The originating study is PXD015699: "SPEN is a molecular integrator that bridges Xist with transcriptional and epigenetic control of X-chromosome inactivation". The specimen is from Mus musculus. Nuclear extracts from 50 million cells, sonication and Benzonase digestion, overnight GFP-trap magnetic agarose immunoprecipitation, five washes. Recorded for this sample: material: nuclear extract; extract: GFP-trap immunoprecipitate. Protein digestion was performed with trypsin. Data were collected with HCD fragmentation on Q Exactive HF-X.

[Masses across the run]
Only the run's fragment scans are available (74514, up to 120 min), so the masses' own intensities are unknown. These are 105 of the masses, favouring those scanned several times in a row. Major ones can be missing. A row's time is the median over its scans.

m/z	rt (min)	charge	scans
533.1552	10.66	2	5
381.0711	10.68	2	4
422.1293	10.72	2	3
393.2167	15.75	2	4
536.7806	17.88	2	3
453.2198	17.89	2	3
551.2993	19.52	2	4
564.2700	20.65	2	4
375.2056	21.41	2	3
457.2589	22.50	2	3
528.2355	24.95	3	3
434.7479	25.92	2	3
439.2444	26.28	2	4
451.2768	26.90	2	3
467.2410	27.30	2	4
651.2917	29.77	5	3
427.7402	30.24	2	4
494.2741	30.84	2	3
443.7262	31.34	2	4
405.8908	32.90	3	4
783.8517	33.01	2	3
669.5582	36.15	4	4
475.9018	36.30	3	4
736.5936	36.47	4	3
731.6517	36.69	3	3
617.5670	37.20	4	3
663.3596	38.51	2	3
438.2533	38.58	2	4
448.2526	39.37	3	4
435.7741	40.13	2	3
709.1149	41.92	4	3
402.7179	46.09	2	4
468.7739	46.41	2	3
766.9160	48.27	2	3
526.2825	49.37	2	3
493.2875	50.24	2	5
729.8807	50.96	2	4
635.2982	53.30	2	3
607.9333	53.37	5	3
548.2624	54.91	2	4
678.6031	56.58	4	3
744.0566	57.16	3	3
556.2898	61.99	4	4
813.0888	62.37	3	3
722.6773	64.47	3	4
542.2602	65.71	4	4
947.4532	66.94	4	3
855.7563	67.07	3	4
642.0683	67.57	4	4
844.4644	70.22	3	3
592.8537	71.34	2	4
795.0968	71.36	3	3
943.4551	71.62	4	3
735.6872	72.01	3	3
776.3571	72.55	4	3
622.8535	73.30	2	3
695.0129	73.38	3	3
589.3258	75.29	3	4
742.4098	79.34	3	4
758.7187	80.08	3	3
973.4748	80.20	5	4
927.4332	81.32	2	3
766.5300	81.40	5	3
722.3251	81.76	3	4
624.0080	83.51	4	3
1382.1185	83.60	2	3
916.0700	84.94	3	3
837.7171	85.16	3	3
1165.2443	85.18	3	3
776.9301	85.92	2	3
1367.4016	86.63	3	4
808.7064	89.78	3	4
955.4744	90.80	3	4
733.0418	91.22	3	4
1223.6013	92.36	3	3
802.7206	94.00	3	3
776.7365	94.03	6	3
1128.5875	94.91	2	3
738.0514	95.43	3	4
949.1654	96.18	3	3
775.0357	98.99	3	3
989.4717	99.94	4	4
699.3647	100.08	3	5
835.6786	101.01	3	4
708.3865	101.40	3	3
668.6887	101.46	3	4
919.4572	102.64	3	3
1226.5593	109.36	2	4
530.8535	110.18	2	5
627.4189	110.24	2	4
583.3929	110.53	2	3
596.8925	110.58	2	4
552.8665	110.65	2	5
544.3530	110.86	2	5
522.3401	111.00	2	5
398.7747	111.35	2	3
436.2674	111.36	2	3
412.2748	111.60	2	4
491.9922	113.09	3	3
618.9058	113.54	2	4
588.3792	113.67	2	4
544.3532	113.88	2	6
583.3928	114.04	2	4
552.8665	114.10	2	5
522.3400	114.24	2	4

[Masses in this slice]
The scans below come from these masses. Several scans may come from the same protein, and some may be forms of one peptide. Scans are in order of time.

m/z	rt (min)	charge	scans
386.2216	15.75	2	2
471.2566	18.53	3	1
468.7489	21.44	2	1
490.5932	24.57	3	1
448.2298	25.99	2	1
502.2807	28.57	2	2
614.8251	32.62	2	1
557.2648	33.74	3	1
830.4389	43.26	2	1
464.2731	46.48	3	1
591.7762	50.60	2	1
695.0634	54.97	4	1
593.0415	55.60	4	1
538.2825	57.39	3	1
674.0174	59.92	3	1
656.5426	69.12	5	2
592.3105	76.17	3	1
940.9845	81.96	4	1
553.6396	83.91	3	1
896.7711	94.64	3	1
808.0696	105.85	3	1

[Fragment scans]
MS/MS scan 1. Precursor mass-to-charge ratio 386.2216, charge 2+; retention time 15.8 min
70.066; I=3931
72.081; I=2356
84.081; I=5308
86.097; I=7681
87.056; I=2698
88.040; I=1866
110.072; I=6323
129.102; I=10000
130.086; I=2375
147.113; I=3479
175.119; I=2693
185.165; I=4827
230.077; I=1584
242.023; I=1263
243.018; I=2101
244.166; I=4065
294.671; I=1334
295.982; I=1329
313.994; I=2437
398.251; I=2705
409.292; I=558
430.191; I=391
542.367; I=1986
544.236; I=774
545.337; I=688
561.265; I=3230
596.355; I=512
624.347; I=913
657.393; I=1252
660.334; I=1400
Sequence: NDGLKPK 0.95
From: Activity-dependent neuroprotector homeobox protein (Adnp, Q9Z103)
Ion assignments:
ion	m/z
P immonium	70.066
K-NH3 immonium	84.081
L/I immonium	86.097
a(1)+	87.056
D immonium	88.040
y(1)-H2O+	129.102
y(1)-NH3+	130.086
y(1)+	147.113
b(2)+	230.077
y(2)+	244.166
y(5)+	542.367
y(6)+	657.393

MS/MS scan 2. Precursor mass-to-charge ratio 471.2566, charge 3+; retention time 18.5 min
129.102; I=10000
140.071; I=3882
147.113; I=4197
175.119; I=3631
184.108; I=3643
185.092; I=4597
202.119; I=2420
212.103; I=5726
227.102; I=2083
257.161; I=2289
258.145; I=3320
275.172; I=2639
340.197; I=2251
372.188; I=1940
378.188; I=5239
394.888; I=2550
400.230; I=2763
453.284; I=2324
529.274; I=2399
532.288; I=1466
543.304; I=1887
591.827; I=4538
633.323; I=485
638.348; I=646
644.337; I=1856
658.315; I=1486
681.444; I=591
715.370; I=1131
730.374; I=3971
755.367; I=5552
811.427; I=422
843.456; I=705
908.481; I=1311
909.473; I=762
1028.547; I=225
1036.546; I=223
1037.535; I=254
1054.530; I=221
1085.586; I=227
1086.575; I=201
Sequence: QTPGGKLPKDDQK 0.99
From: Nucleolar protein 14 (Nop14, Q8R3N1)
Ion assignments:
ion	m/z
y(1)-H2O+	129.102
y(1)+	147.113
a(2)+	202.119
b(2)-H2O+	212.103
y(2)-H2O+	257.161
y(2)-NH3+	258.145
y(2)+	275.172
internal-PGGK	340.197
y(3)-H2O+	372.188
y(11)+++	394.888
internal-PGGKL	453.284
y(10)++	543.304
y(11)++	591.827
y(5)+	633.323
y(6)+	730.374
y(7)+	843.456
y(10)+	1085.586
Likely co-fragmented peptide: GQPEEPAGR (2+), giving y(1)+ 175.119, y(4)+ 400.230, y(5)+ 529.274, y(6)+ 658.315, y(7)+ 755.367

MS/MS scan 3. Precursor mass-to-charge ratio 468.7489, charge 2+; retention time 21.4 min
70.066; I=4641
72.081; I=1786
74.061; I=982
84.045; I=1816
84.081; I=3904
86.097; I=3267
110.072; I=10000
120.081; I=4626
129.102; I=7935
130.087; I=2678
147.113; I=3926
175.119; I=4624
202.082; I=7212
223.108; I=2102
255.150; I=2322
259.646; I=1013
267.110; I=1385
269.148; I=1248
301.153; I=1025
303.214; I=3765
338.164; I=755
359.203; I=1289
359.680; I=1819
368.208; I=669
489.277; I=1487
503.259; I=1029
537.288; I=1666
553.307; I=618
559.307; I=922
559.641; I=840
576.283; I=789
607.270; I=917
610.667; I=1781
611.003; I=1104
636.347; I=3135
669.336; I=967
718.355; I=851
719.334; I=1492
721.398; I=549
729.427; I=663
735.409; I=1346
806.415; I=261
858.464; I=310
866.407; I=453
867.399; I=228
Sequence: SNVFADKR 0.99
From: Nucleolar protein 14 (Nop14, Q8R3N1)
Ion assignments:
ion	m/z
V immonium	72.081
K-NH3 immonium	84.081
F immonium	120.081
y(1)+	175.119
b(2)+	202.082
b(3)+	301.153
y(2)+	303.214
y(6)-H2O++	359.203
y(6)++	368.208
y(4)+	489.277
y(5)+	636.347
y(6)+	735.409

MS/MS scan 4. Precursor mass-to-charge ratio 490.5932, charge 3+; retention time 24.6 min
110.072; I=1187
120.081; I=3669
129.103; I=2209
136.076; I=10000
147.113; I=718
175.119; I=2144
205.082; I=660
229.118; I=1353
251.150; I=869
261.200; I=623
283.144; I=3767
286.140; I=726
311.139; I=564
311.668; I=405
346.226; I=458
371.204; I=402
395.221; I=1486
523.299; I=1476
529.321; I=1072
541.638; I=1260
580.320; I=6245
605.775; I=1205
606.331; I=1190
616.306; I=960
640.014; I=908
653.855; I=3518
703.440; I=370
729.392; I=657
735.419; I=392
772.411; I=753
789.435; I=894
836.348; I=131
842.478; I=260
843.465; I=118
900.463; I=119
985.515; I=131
Sequence: YFNKQPYPTRR 0.99
From: Activity-dependent neuroprotector homeobox protein (Adnp, Q9Z103)
Ion assignments:
ion	m/z
F immonium	120.081
Y immonium	136.076
y(1)+	175.119
a(2)+	283.144
b(2)+	311.139
internal-NKQ	371.204
y(6)++	395.221
y(8)++	523.299
y(4)+	529.321
y(9)++	580.320
y(10)++	653.855
y(6)-NH3+	772.411
y(6)+	789.435
y(7)-NH3+	900.463

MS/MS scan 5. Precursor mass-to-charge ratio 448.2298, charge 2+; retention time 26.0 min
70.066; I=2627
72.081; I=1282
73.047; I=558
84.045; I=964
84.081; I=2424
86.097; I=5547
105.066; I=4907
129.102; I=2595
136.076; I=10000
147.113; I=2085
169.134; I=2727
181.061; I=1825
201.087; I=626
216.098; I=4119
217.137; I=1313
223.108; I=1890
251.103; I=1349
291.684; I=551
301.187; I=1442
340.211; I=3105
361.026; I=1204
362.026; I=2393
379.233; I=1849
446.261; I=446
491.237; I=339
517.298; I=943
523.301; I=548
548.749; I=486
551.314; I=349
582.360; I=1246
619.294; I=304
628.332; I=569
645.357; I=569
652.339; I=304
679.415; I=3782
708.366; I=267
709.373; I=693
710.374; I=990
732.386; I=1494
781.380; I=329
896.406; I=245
Sequence: YSQADALK 0.99
From: Histone-lysine N-methyltransferase EZH2 (Ezh2, Q61188) (or a close relative)
Ion assignments:
ion	m/z
Q-NH3 immonium	84.045
K-NH3 immonium	84.081
L/I immonium	86.097
y(1)-H2O+	129.102
Y immonium	136.076
y(1)+	147.113
a(2)+	223.108
b(2)+	251.103
y(4)+	446.261
y(5)+	517.298
y(6)-NH3+	628.332
y(6)+	645.357
y(7)+	732.386

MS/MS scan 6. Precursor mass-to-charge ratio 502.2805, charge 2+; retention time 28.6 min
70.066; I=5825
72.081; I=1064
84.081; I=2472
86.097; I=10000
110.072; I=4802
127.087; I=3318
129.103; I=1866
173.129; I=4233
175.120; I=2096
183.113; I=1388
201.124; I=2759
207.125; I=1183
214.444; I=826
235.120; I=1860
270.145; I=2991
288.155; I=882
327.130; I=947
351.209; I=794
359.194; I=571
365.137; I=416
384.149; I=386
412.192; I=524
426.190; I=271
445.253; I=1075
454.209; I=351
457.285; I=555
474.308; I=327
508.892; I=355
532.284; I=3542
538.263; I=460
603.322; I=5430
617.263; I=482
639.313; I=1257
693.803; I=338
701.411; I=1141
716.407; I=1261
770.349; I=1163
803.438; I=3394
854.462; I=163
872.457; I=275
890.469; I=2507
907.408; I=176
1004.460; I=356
Sequence: ISSLASGNVR 0.99
From: Activity-dependent neuroprotector homeobox protein (Adnp, Q9Z103)
Ion assignments:
ion	m/z
V immonium	72.081
L/I immonium	86.097
a(2)+	173.129
y(1)+	175.120
b(2)-H2O+	183.113
b(2)+	201.124
b(3)-H2O+	270.145
b(3)+	288.155
internal-SSLA	359.194
y(4)+	445.253
y(5)+	532.284
y(6)+	603.322
y(7)+	716.407
y(8)+	803.438
y(9)-H2O+	872.457
y(9)+	890.469
Likely co-fragmented peptide: GPGGDPHHMNPHMTFSER (4+), giving b(5)+ 384.149, y(4)+ 538.263, y(5)+ 639.313, y(6)+ 770.349, y(7)+ 907.408, y(8)+ 1004.460

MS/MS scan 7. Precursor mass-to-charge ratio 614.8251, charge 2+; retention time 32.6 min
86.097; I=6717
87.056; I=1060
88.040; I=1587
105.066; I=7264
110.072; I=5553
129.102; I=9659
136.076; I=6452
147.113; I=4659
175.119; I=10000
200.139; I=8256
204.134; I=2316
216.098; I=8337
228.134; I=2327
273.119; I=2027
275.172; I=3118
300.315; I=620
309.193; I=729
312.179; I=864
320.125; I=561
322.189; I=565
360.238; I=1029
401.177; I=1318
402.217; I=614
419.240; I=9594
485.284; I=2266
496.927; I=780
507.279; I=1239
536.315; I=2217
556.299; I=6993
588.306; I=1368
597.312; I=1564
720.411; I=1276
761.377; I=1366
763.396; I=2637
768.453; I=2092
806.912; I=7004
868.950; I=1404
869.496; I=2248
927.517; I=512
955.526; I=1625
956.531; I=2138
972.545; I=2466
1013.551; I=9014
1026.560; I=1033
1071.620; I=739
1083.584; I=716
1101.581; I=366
Sequence: SQGSTLVHPFR 0.99
From: Nucleolar protein 14 (Nop14, Q8R3N1)
Ion assignments:
ion	m/z
L/I immonium	86.097
H immonium	110.072
y(1)+	175.119
b(2)+	216.098
b(3)+	273.119
y(2)+	322.189
y(3)-NH3+	402.217
y(3)+	419.240
y(9)++	507.279
y(4)+	556.299
y(6)+	768.453
y(7)+	869.496
y(8)+	956.531
y(9)+	1013.551
Likely co-fragmented peptide: SAVEAERLVAGK (2+), giving y(1)+ 147.113, y(2)+ 204.134, y(3)+ 275.172, b(9)+ 955.526, y(9)+ 972.545, b(10)+ 1026.560, y(10)+ 1071.620, b(11)+ 1083.584

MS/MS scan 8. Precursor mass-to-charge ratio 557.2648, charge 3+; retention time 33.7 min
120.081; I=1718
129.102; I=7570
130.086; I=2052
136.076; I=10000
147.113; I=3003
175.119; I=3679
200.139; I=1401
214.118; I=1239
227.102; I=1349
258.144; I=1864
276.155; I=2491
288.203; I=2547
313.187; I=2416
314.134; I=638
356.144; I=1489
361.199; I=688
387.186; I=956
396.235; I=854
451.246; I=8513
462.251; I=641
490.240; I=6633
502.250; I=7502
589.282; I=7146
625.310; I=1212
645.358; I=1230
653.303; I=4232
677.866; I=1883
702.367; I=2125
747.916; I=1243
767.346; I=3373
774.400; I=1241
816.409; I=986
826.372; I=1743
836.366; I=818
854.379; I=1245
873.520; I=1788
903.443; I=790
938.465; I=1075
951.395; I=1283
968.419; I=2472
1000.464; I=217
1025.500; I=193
Sequence: RFGEYNSNISPEEK 0.99
From: Nucleolar protein 14 (Nop14, Q8R3N1)
Ion assignments:
ion	m/z
F immonium	120.081
y(1)-H2O+	129.102
y(1)-NH3+	130.086
Y immonium	136.076
y(1)+	147.113
internal-PE	227.102
y(2)-H2O+	258.144
y(2)+	276.155
internal-SPE	314.134
internal-PEE	356.144
b(3)+	361.199
y(3)-H2O+	387.186
b(4)+	490.240
y(4)+	502.250
y(5)+	589.282
a(5)+	625.310
b(5)+	653.303
y(6)+	702.367
b(6)+	767.346
y(7)+	816.409
b(7)-H2O+	836.366
b(7)+	854.379
y(8)+	903.443
b(8)-NH3+	951.395
b(8)+	968.419
y(9)-NH3+	1000.464

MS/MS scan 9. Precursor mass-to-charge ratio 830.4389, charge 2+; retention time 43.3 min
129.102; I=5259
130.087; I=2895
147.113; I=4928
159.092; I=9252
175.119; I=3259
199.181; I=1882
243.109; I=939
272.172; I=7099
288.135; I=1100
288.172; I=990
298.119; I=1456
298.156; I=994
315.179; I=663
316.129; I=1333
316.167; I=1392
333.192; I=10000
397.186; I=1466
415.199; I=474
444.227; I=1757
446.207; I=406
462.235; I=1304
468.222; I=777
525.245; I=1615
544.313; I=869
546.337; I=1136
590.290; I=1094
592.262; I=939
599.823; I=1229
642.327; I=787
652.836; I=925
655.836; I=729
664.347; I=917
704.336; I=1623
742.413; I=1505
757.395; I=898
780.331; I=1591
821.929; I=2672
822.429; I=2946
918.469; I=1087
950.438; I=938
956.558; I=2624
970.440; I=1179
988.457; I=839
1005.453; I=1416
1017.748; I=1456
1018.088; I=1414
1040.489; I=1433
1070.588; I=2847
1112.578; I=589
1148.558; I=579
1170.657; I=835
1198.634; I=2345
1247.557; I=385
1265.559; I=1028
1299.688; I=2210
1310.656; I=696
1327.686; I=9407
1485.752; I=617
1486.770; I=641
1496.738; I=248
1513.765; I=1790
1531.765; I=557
Sequence: ILERTETLNQEWK 0.99
From: Histone-lysine N-methyltransferase EZH2 (Ezh2, Q61188)
Ion assignments:
ion	m/z
y(1)-H2O+	129.102
y(1)-NH3+	130.087
y(1)+	147.113
W immonium	159.092
a(2)+	199.181
internal-NQ	243.109
internal-EW-CO	288.135
internal-EW-H2O	298.119
y(2)-H2O+	315.179
internal-EW	316.129
y(2)-NH3+	316.167
y(2)+	333.192
y(3)-H2O+	444.227
y(3)+	462.235
y(4)+	590.290
b(10)++	599.823
y(10)++	652.836
b(11)-NH3++	655.836
b(11)++	664.347
y(5)+	704.336
b(6)+	742.413
b(12)++	757.395
precursor-NH3++	821.929
precursor-NH3++ isotope	822.429
y(7)+	918.469
b(9)+	1070.588
y(9)+	1148.558
a(10)+	1170.657
b(10)+	1198.634
a(11)+	1299.688
b(11)-NH3+	1310.656
b(11)+	1327.686
b(12)-NH3+	1496.738
b(12)+	1513.765

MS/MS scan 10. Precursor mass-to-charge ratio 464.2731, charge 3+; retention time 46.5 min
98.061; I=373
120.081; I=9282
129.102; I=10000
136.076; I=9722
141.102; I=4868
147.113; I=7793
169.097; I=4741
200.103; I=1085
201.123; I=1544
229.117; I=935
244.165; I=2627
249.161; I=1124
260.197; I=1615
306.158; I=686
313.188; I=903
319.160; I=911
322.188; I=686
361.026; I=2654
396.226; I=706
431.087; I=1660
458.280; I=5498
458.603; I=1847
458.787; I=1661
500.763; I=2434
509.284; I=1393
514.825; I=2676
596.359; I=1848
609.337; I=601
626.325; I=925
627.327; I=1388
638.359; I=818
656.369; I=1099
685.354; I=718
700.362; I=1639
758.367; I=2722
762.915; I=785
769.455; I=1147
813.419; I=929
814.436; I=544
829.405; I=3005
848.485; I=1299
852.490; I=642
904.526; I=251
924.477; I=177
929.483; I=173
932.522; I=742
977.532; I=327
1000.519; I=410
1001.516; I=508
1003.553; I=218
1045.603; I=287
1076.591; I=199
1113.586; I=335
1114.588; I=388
Sequence: QAYISRGELLLK 0.90
From: Protein O-mannosyl-transferase TMTC3 (Tmtc3, Q8BRH0)
Ion assignments:
ion	m/z
y(1)-H2O+	129.102
Y immonium	136.076
y(1)+	147.113
b(2)+	200.103
y(2)+	260.197
y(8)++	458.280
precursor-NH3+++	458.603
b(9)-H2O++	500.763
y(9)++	514.825
y(10)++	596.359
b(9)-H2O+	1000.519
b(9)-NH3+	1001.516
b(10)-NH3+	1114.588

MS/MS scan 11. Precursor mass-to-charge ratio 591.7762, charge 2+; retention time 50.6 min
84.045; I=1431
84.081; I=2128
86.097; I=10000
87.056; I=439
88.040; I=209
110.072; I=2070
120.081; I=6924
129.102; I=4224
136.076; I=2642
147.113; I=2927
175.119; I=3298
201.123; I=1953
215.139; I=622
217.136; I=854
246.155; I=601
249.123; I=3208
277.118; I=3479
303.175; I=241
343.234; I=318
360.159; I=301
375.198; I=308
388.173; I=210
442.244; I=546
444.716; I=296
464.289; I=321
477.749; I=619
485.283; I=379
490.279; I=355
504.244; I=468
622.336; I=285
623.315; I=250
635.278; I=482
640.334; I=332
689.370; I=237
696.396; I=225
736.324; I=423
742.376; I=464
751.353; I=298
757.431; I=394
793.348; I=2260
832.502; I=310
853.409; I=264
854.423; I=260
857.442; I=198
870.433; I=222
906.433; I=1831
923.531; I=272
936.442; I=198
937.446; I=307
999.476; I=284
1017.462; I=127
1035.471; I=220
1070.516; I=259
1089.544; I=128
Sequence: FEIGTMEEAR 0.99
From: Gamma-taxilin (Txlng, Q8BHN1)
Ion assignments:
ion	m/z
E-H2O immonium	84.045
L/I immonium	86.097
F immonium	120.081
y(1)+	175.119
y(2)+	246.155
a(2)+	249.123
b(2)+	277.118
y(6)-NH3++	360.159
y(3)+	375.198
y(7)-H2O++	388.173
y(8)-H2O++	444.716
y(4)+	504.244
y(5)+	635.278
y(6)+	736.324
y(7)+	793.348
y(8)+	906.433
y(9)-H2O+	1017.462
y(9)+	1035.471

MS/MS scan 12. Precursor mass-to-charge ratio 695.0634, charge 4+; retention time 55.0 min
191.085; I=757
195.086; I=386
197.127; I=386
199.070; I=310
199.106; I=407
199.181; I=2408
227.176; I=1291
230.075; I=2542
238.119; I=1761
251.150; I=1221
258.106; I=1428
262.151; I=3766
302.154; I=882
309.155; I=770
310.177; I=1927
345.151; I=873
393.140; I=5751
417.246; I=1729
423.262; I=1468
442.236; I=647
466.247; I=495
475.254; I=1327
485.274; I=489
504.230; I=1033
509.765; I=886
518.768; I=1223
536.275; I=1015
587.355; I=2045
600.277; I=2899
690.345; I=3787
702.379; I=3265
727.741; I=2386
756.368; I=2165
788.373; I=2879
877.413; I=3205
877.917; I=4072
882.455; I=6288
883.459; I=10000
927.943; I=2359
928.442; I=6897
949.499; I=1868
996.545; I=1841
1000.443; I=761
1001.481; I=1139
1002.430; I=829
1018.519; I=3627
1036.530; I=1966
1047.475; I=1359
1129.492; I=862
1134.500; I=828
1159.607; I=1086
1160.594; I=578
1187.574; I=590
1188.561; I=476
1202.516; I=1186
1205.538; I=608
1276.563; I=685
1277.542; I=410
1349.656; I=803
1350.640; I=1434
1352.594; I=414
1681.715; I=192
Sequence: VKHEMDFDAEWLFENHDEKDSR 0.90
From: Activity-dependent neuroprotector homeobox protein (Adnp, Q9Z103)
Ion assignments:
ion	m/z
y(2)+	262.151
y(12)++	788.373
y(8)+	1000.443
b(8)+	1002.430
y(9)+	1129.492
b(10)+	1202.516
y(10)+	1276.563

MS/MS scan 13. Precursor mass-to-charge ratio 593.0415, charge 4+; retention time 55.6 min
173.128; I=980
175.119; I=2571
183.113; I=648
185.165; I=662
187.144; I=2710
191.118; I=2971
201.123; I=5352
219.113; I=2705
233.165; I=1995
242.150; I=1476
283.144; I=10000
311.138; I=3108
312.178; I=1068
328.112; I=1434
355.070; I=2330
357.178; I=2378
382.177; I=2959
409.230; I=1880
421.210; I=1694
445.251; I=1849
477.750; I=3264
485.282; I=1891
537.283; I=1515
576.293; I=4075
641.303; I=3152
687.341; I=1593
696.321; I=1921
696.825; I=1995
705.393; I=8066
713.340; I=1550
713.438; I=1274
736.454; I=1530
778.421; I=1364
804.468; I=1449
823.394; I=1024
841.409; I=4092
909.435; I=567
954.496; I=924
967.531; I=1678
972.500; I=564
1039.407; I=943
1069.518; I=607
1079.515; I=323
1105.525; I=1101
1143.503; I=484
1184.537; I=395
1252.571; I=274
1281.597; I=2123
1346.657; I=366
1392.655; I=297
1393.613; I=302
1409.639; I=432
Sequence: YFLQATHVQPDDIGAHMNVGR 0.99
From: Protein O-mannosyl-transferase TMTC3 (Tmtc3, Q8BRH0)
Ion assignments:
ion	m/z
y(1)+	175.119
internal-LQ	242.150
a(2)+	283.144
b(2)+	311.138
internal-PDD	328.112
y(6)++	357.178
y(8)++	421.210
y(4)+	445.251
y(9)++	477.750
y(5)+	576.293
y(12)++	641.303
y(6)-NH3+	696.321
y(13)-NH3++	696.825
y(6)+	713.340
y(15)++	823.394
y(8)+	841.409
y(17)++	909.435
y(9)+	954.496
y(10)+	1069.518
y(11)+	1184.537
y(12)+	1281.597
y(13)+	1409.639

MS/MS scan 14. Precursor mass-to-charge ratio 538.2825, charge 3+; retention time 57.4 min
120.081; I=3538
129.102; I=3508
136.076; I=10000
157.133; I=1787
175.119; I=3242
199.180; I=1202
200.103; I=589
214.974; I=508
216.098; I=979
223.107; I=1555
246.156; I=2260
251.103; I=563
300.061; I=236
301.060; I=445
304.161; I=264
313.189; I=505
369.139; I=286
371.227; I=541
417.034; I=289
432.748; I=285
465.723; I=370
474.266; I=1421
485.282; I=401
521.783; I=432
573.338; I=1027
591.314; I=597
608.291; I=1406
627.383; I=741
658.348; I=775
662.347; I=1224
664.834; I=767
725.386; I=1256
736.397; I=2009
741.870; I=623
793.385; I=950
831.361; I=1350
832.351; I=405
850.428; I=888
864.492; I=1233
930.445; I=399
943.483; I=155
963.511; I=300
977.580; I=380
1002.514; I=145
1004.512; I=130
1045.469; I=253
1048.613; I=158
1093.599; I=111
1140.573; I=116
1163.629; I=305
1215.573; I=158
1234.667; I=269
Compared with scan 5, the neutral mass is about 717.38 Da heavier. Recurring here: that scan's b(2)+. Shifted by that mass: scan 5's y(1)+ to 864.492 (y(7)+ here), y(4)+ to 1163.629 (y(10)+ here), y(5)+ to 1234.667 (y(11)+ here).
Sequence: YSQADALKYVGIER 0.99
From: Histone-lysine N-methyltransferase EZH2 (Ezh2, Q61188) (or a close relative)
Ion assignments:
ion	m/z
Y immonium	136.076
y(1)+	175.119
internal-QA	200.103
internal-SQ	216.098
a(2)+	223.107
b(2)+	251.103
y(2)+	304.161
y(7)++	432.748
y(4)+	474.266
y(5)+	573.338
y(13)++	725.386
y(6)+	736.397
y(7)+	864.492
y(8)+	977.580
y(9)+	1048.613
y(10)+	1163.629
y(11)+	1234.667
Likely co-fragmented peptide: MGPLGLDHMASSIER (3+), giving y(6)+ 662.347, y(7)+ 793.385, y(8)+ 930.445, y(9)+ 1045.469, y(11)+ 1215.573

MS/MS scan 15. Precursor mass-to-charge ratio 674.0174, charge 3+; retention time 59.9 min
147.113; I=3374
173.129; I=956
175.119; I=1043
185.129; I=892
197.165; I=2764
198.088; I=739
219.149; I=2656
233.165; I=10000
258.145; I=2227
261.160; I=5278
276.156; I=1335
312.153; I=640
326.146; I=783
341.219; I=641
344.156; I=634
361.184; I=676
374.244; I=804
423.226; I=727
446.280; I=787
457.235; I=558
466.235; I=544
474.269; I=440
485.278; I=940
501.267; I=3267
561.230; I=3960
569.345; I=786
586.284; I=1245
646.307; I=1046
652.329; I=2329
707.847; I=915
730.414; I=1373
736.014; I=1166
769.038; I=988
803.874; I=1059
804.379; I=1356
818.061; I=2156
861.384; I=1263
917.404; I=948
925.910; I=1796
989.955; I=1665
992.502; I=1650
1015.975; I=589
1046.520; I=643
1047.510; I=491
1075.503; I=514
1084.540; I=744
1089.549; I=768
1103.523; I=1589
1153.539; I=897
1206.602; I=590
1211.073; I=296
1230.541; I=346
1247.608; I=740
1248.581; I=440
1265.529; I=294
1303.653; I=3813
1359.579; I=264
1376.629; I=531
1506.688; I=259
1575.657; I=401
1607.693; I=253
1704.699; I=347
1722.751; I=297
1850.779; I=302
Sequence: FILAGSQPDVFDTKPQEK 0.99
From: Methylcytosine dioxygenase TET1 (Tet1, Q3URK3)
Ion assignments:
ion	m/z
y(1)+	147.113
internal-LA	185.129
a(2)+	233.165
y(2)-H2O+	258.145
b(2)+	261.160
y(2)+	276.156
internal-PDV	312.153
internal-AGSQ	344.156
b(3)+	374.244
y(7)++	423.226
y(4)+	501.267
y(11)++	652.329
y(12)-NH3++	707.847
y(6)+	730.414
y(8)+	992.502
y(10)+	1206.602
y(11)+	1303.653

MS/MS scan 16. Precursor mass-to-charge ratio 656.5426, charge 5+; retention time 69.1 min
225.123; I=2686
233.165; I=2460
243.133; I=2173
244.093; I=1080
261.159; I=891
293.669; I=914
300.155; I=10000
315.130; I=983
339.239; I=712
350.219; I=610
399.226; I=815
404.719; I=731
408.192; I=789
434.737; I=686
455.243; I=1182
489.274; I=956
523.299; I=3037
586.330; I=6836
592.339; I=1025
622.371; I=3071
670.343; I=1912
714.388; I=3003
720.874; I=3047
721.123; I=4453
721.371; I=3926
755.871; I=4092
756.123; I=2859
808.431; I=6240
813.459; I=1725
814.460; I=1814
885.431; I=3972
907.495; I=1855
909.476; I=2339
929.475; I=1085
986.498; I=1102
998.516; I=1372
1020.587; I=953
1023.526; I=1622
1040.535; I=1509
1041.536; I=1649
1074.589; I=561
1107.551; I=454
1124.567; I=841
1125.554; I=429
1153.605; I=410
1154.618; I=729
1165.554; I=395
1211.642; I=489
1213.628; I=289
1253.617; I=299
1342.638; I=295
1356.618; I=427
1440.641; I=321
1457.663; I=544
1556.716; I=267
Sequence: [+42.0106]-SIGVPIKVLHEAEGHIVTCETNTGEVYRGK 0.90
From: Small nuclear ribonucleoprotein Sm D3 (Snrpd3, P62320)
Ion assignments:
ion	m/z
b(2)-H2O+	225.123
b(2)+	243.133
b(3)+	300.155
internal-PIK	339.239
internal-VLH	350.219
b(4)+	399.226
y(7)++	404.719
y(8)++	455.243
y(4)+	523.299
y(5)+	622.371
y(7)+	808.431
y(8)+	909.476
y(9)+	1023.526
y(10)-NH3+	1107.551
y(10)+	1124.567
y(21)++	1165.554
y(11)+	1253.617
y(12)+	1356.618
y(13)-NH3+	1440.641
y(13)+	1457.663
y(14)+	1556.716

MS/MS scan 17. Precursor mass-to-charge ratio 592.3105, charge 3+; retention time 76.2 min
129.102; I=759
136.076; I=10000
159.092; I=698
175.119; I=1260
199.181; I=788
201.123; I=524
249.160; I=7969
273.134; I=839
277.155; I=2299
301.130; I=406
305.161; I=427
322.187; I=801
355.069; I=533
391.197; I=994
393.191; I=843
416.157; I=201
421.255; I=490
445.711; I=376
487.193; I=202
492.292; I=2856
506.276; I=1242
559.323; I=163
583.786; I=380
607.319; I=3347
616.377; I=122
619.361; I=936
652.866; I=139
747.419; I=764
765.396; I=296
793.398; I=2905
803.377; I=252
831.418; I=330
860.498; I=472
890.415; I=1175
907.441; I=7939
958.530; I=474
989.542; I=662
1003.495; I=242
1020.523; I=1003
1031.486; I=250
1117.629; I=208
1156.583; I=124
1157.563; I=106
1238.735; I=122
Sequence: LDQDWKEIQILMSR 0.90
From: Nucleolar protein 14 (Nop14, Q8R3N1)
Ion assignments:
ion	m/z
W immonium	159.092
y(1)+	175.119
a(2)+	201.123
y(3)+	393.191
y(4)+	506.276
y(9)++	559.323
y(5)+	619.361
y(6)+	747.419
y(12)-NH3++	765.396
y(13)++	831.418
y(7)+	860.498
y(8)+	989.542
y(9)+	1117.629
Likely co-fragmented peptide: YLNWDAVFR (2+), giving b(2)+ 277.155, y(2)+ 322.187, b(3)+ 391.197, y(3)+ 421.255, y(4)+ 492.292, y(5)+ 607.319, y(6)+ 793.398, y(7)+ 907.441, y(8)+ 1020.523

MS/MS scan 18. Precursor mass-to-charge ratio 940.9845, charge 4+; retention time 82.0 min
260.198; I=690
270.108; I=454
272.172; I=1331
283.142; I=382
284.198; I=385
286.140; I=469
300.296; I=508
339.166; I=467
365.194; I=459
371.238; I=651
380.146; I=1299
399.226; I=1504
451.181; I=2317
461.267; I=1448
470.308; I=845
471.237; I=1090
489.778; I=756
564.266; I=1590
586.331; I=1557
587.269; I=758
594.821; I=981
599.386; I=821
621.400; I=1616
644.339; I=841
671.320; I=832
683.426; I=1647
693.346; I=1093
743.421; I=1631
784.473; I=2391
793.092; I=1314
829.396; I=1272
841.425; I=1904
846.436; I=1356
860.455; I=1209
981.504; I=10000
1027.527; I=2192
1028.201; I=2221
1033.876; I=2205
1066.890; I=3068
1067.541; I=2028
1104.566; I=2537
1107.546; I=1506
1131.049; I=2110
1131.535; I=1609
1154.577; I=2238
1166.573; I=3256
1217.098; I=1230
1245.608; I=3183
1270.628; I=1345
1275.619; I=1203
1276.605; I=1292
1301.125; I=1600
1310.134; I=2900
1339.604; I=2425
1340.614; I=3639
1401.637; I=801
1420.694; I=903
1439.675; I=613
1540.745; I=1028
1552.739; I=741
Sequence: SYEALVQHVIEDHERIGYQVTAMIGHTNVVVPR 0.90
From: Activity-dependent neuroprotector homeobox protein (Adnp, Q9Z103)
Ion assignments:
ion	m/z
y(2)+	272.172
y(3)+	371.238
b(3)+	380.146
b(4)+	451.181
y(8)++	461.267
y(4)+	470.308
y(9)++	489.778
b(5)+	564.266
y(6)+	683.426
y(7)+	784.473
y(21)+++	793.092
b(9)+	1027.527
b(25)++	1420.694

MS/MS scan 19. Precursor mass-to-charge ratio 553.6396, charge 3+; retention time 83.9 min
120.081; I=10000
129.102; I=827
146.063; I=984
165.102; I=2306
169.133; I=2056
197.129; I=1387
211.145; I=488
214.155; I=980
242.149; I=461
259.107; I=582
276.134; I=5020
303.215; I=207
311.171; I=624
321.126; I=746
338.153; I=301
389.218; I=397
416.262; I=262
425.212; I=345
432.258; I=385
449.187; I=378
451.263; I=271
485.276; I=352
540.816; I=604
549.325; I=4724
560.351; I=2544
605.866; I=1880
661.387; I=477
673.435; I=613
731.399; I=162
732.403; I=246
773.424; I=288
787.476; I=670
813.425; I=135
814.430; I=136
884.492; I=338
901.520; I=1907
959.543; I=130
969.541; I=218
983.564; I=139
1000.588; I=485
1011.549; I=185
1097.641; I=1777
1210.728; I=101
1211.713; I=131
Sequence: [+42.0106]-MFQLPVNNLGSLRK 0.99
From: Activity-dependent neuroprotector homeobox protein (Adnp, Q9Z103)
Ion assignments:
ion	m/z
F immonium	120.081
y(1)-H2O+	129.102
a(1)+	146.063
internal-PV-CO	169.133
internal-PV	197.129
internal-LP	211.145
internal-QL-CO	214.155
internal-QL	242.149
internal-FQ	276.134
y(2)+	303.215
internal-PVN	311.171
b(2)+	321.126
internal-FQL	389.218
internal-PVNN	425.212
b(3)+	449.187
y(8)++	451.263
y(10)-NH3++	540.816
y(10)++	549.325
y(5)+	560.351
y(11)++	605.866
y(12)-NH3++	661.387
y(6)+	673.435
y(7)+	787.476
y(8)-NH3+	884.492
y(8)+	901.520
y(9)-NH3+	983.564
y(9)+	1000.588
y(10)+	1097.641
y(11)+	1210.728

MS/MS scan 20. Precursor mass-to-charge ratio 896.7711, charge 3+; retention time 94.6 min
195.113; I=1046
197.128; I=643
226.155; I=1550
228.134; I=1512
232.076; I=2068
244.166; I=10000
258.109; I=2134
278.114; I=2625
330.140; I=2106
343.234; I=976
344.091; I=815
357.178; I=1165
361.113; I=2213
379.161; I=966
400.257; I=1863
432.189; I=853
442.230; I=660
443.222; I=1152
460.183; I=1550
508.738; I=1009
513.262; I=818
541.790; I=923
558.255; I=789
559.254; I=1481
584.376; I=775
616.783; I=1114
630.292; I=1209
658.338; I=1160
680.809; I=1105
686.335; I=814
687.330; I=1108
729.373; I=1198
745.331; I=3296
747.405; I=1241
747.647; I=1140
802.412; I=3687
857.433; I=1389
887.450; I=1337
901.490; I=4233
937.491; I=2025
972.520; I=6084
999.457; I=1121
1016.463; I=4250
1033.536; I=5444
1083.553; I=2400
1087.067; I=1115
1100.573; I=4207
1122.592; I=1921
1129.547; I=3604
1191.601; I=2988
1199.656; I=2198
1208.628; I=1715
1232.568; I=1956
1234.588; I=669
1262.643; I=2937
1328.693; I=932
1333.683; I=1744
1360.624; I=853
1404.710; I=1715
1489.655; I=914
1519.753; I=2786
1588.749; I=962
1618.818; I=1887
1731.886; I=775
Sequence: NSQLDKNSEICQEVQAVCDALGVPK 0.99
From: Protein FAM98B (Fam98b, Q80VD1)
Ion assignments:
ion	m/z
internal-VP	197.128
y(2)-H2O+	226.155
internal-VQ	228.134
internal-CQ	232.076
y(2)+	244.166
internal-QE	258.109
b(3)+	330.140
y(3)+	343.234
internal-QLD	357.178
y(4)+	400.257
b(4)+	443.222
internal-CQEV	460.183
b(9)++	508.738
y(11)-H2O++	541.790
b(5)+	558.255
y(6)+	584.376
b(11)++	616.783
b(12)++	680.809
b(6)+	686.335
b(13)++	745.331
y(8)+	802.412
y(9)+	901.490
y(10)+	972.520
b(9)-NH3+	999.457
b(9)+	1016.463
y(11)-NH3+	1083.553
y(11)+	1100.573
b(10)+	1129.547
y(12)+	1199.656
b(11)+	1232.568
y(13)+	1328.693
b(12)+	1360.624
b(13)+	1489.655
b(14)+	1588.749

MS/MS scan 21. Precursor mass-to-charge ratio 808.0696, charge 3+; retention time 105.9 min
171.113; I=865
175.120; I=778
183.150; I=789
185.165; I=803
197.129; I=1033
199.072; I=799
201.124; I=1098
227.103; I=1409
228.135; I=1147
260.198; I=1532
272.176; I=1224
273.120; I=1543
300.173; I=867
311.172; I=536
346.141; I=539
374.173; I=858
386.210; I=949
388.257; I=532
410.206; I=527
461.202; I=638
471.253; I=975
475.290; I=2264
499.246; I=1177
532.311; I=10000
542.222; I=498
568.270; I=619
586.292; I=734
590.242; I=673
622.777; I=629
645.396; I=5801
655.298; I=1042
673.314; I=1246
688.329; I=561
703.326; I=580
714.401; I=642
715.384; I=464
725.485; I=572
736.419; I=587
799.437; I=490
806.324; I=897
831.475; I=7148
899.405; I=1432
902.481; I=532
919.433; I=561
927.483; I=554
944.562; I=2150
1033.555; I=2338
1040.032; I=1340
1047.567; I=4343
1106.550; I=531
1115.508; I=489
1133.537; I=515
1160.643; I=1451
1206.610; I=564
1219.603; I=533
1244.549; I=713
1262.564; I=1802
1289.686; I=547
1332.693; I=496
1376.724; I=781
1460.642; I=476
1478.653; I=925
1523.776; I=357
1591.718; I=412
Sequence: AAEGGLSSPEFSELCIWLGSQIK 0.99
From: Protein FAM98B (Fam98b, Q80VD1)
Ion assignments:
ion	m/z
internal-GL	171.113
internal-LS	201.124
internal-PE	227.103
internal-GGL	228.135
y(2)+	260.198
internal-IW-CO	272.176
internal-GSQ	273.120
internal-IW	300.173
internal-ELC	346.141
internal-PEF	374.173
y(3)+	388.257
internal-SPEF	461.202
y(4)+	475.290
b(6)+	499.246
y(5)+	532.311
b(7)-H2O+	568.270
b(7)+	586.292
y(6)+	645.396
b(8)-H2O+	655.298
b(8)+	673.314
y(7)+	831.475
b(10)+	899.405
y(8)+	944.562
y(9)+	1047.567
b(12)-H2O+	1115.508
y(10)+	1160.643
b(13)-H2O+	1244.549
b(13)+	1262.564
y(11)+	1289.686
y(12)+	1376.724
b(15)-H2O+	1460.642
b(15)+	1478.653
y(13)+	1523.776
b(16)+	1591.718

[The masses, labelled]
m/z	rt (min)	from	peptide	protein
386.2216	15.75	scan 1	NDGLKPK	Adnp
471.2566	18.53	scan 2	QTPGGKLPKDDQK	Nop14
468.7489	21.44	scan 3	SNVFADKR	Nop14
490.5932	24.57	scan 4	YFNKQPYPTRR	Adnp
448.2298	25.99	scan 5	YSQADALK	Ezh2 (or a close relative)
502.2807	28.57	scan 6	ISSLASGNVR	Adnp
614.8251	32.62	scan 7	SQGSTLVHPFR	Nop14
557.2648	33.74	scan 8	RFGEYNSNISPEEK	Nop14
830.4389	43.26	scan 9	ILERTETLNQEWK	Ezh2
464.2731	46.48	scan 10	QAYISRGELLLK	Tmtc3
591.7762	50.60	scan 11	FEIGTMEEAR	Txlng
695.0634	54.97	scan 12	VKHEMDFDAEWLFENHDEKDSR	Adnp
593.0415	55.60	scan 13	YFLQATHVQPDDIGAHMNVGR	Tmtc3
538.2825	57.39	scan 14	YSQADALKYVGIER	Ezh2 (or a close relative)
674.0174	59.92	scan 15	FILAGSQPDVFDTKPQEK	Tet1
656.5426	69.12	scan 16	[+42.0106]-SIGVPIKVLHEAEGHIVTCETNTGEVYRGK	Snrpd3
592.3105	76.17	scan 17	LDQDWKEIQILMSR	Nop14
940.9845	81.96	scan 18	SYEALVQHVIEDHERIGYQVTAMIGHTNVVVPR	Adnp
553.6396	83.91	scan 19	[+42.0106]-MFQLPVNNLGSLRK	Adnp
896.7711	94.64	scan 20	NSQLDKNSEICQEVQAVCDALGVPK	Fam98b
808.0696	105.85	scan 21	AAEGGLSSPEFSELCIWLGSQIK	Fam98b

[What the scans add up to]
- Scans 1, 4, 6, 12, 18 and 19: 6 peptides of Activity-dependent neuroprotector homeobox protein (Adnp, Q9Z103). These scans cover residues 1-14, 149-155, 232-264, 287-296, 773-783 and 833-854 of its 1108 residues.
- Scans 2, 3, 7, 8 and 17: 5 peptides of Nucleolar protein 14 (Nop14, Q8R3N1). These scans cover residues 80-100, 219-232, 404-416 and 632-642 of its 860 residues.
- Scans 5, 9 and 14: 3 peptides of Histone-lysine N-methyltransferase EZH2 (Ezh2, Q61188). These scans cover residues 49-61 and 728-741 of its 746 residues. 2 of the peptides could also come from a close relative.
- Scans 10 and 13: 2 peptides of Protein O-mannosyl-transferase TMTC3 (Tmtc3, Q8BRH0). These scans cover residues 473-493 and 569-580 of its 920 residues.
- Scans 20 and 21: 2 peptides of Protein FAM98B (Fam98b, Q80VD1). These scans cover residues 38-60 and 137-161 of its 429 residues.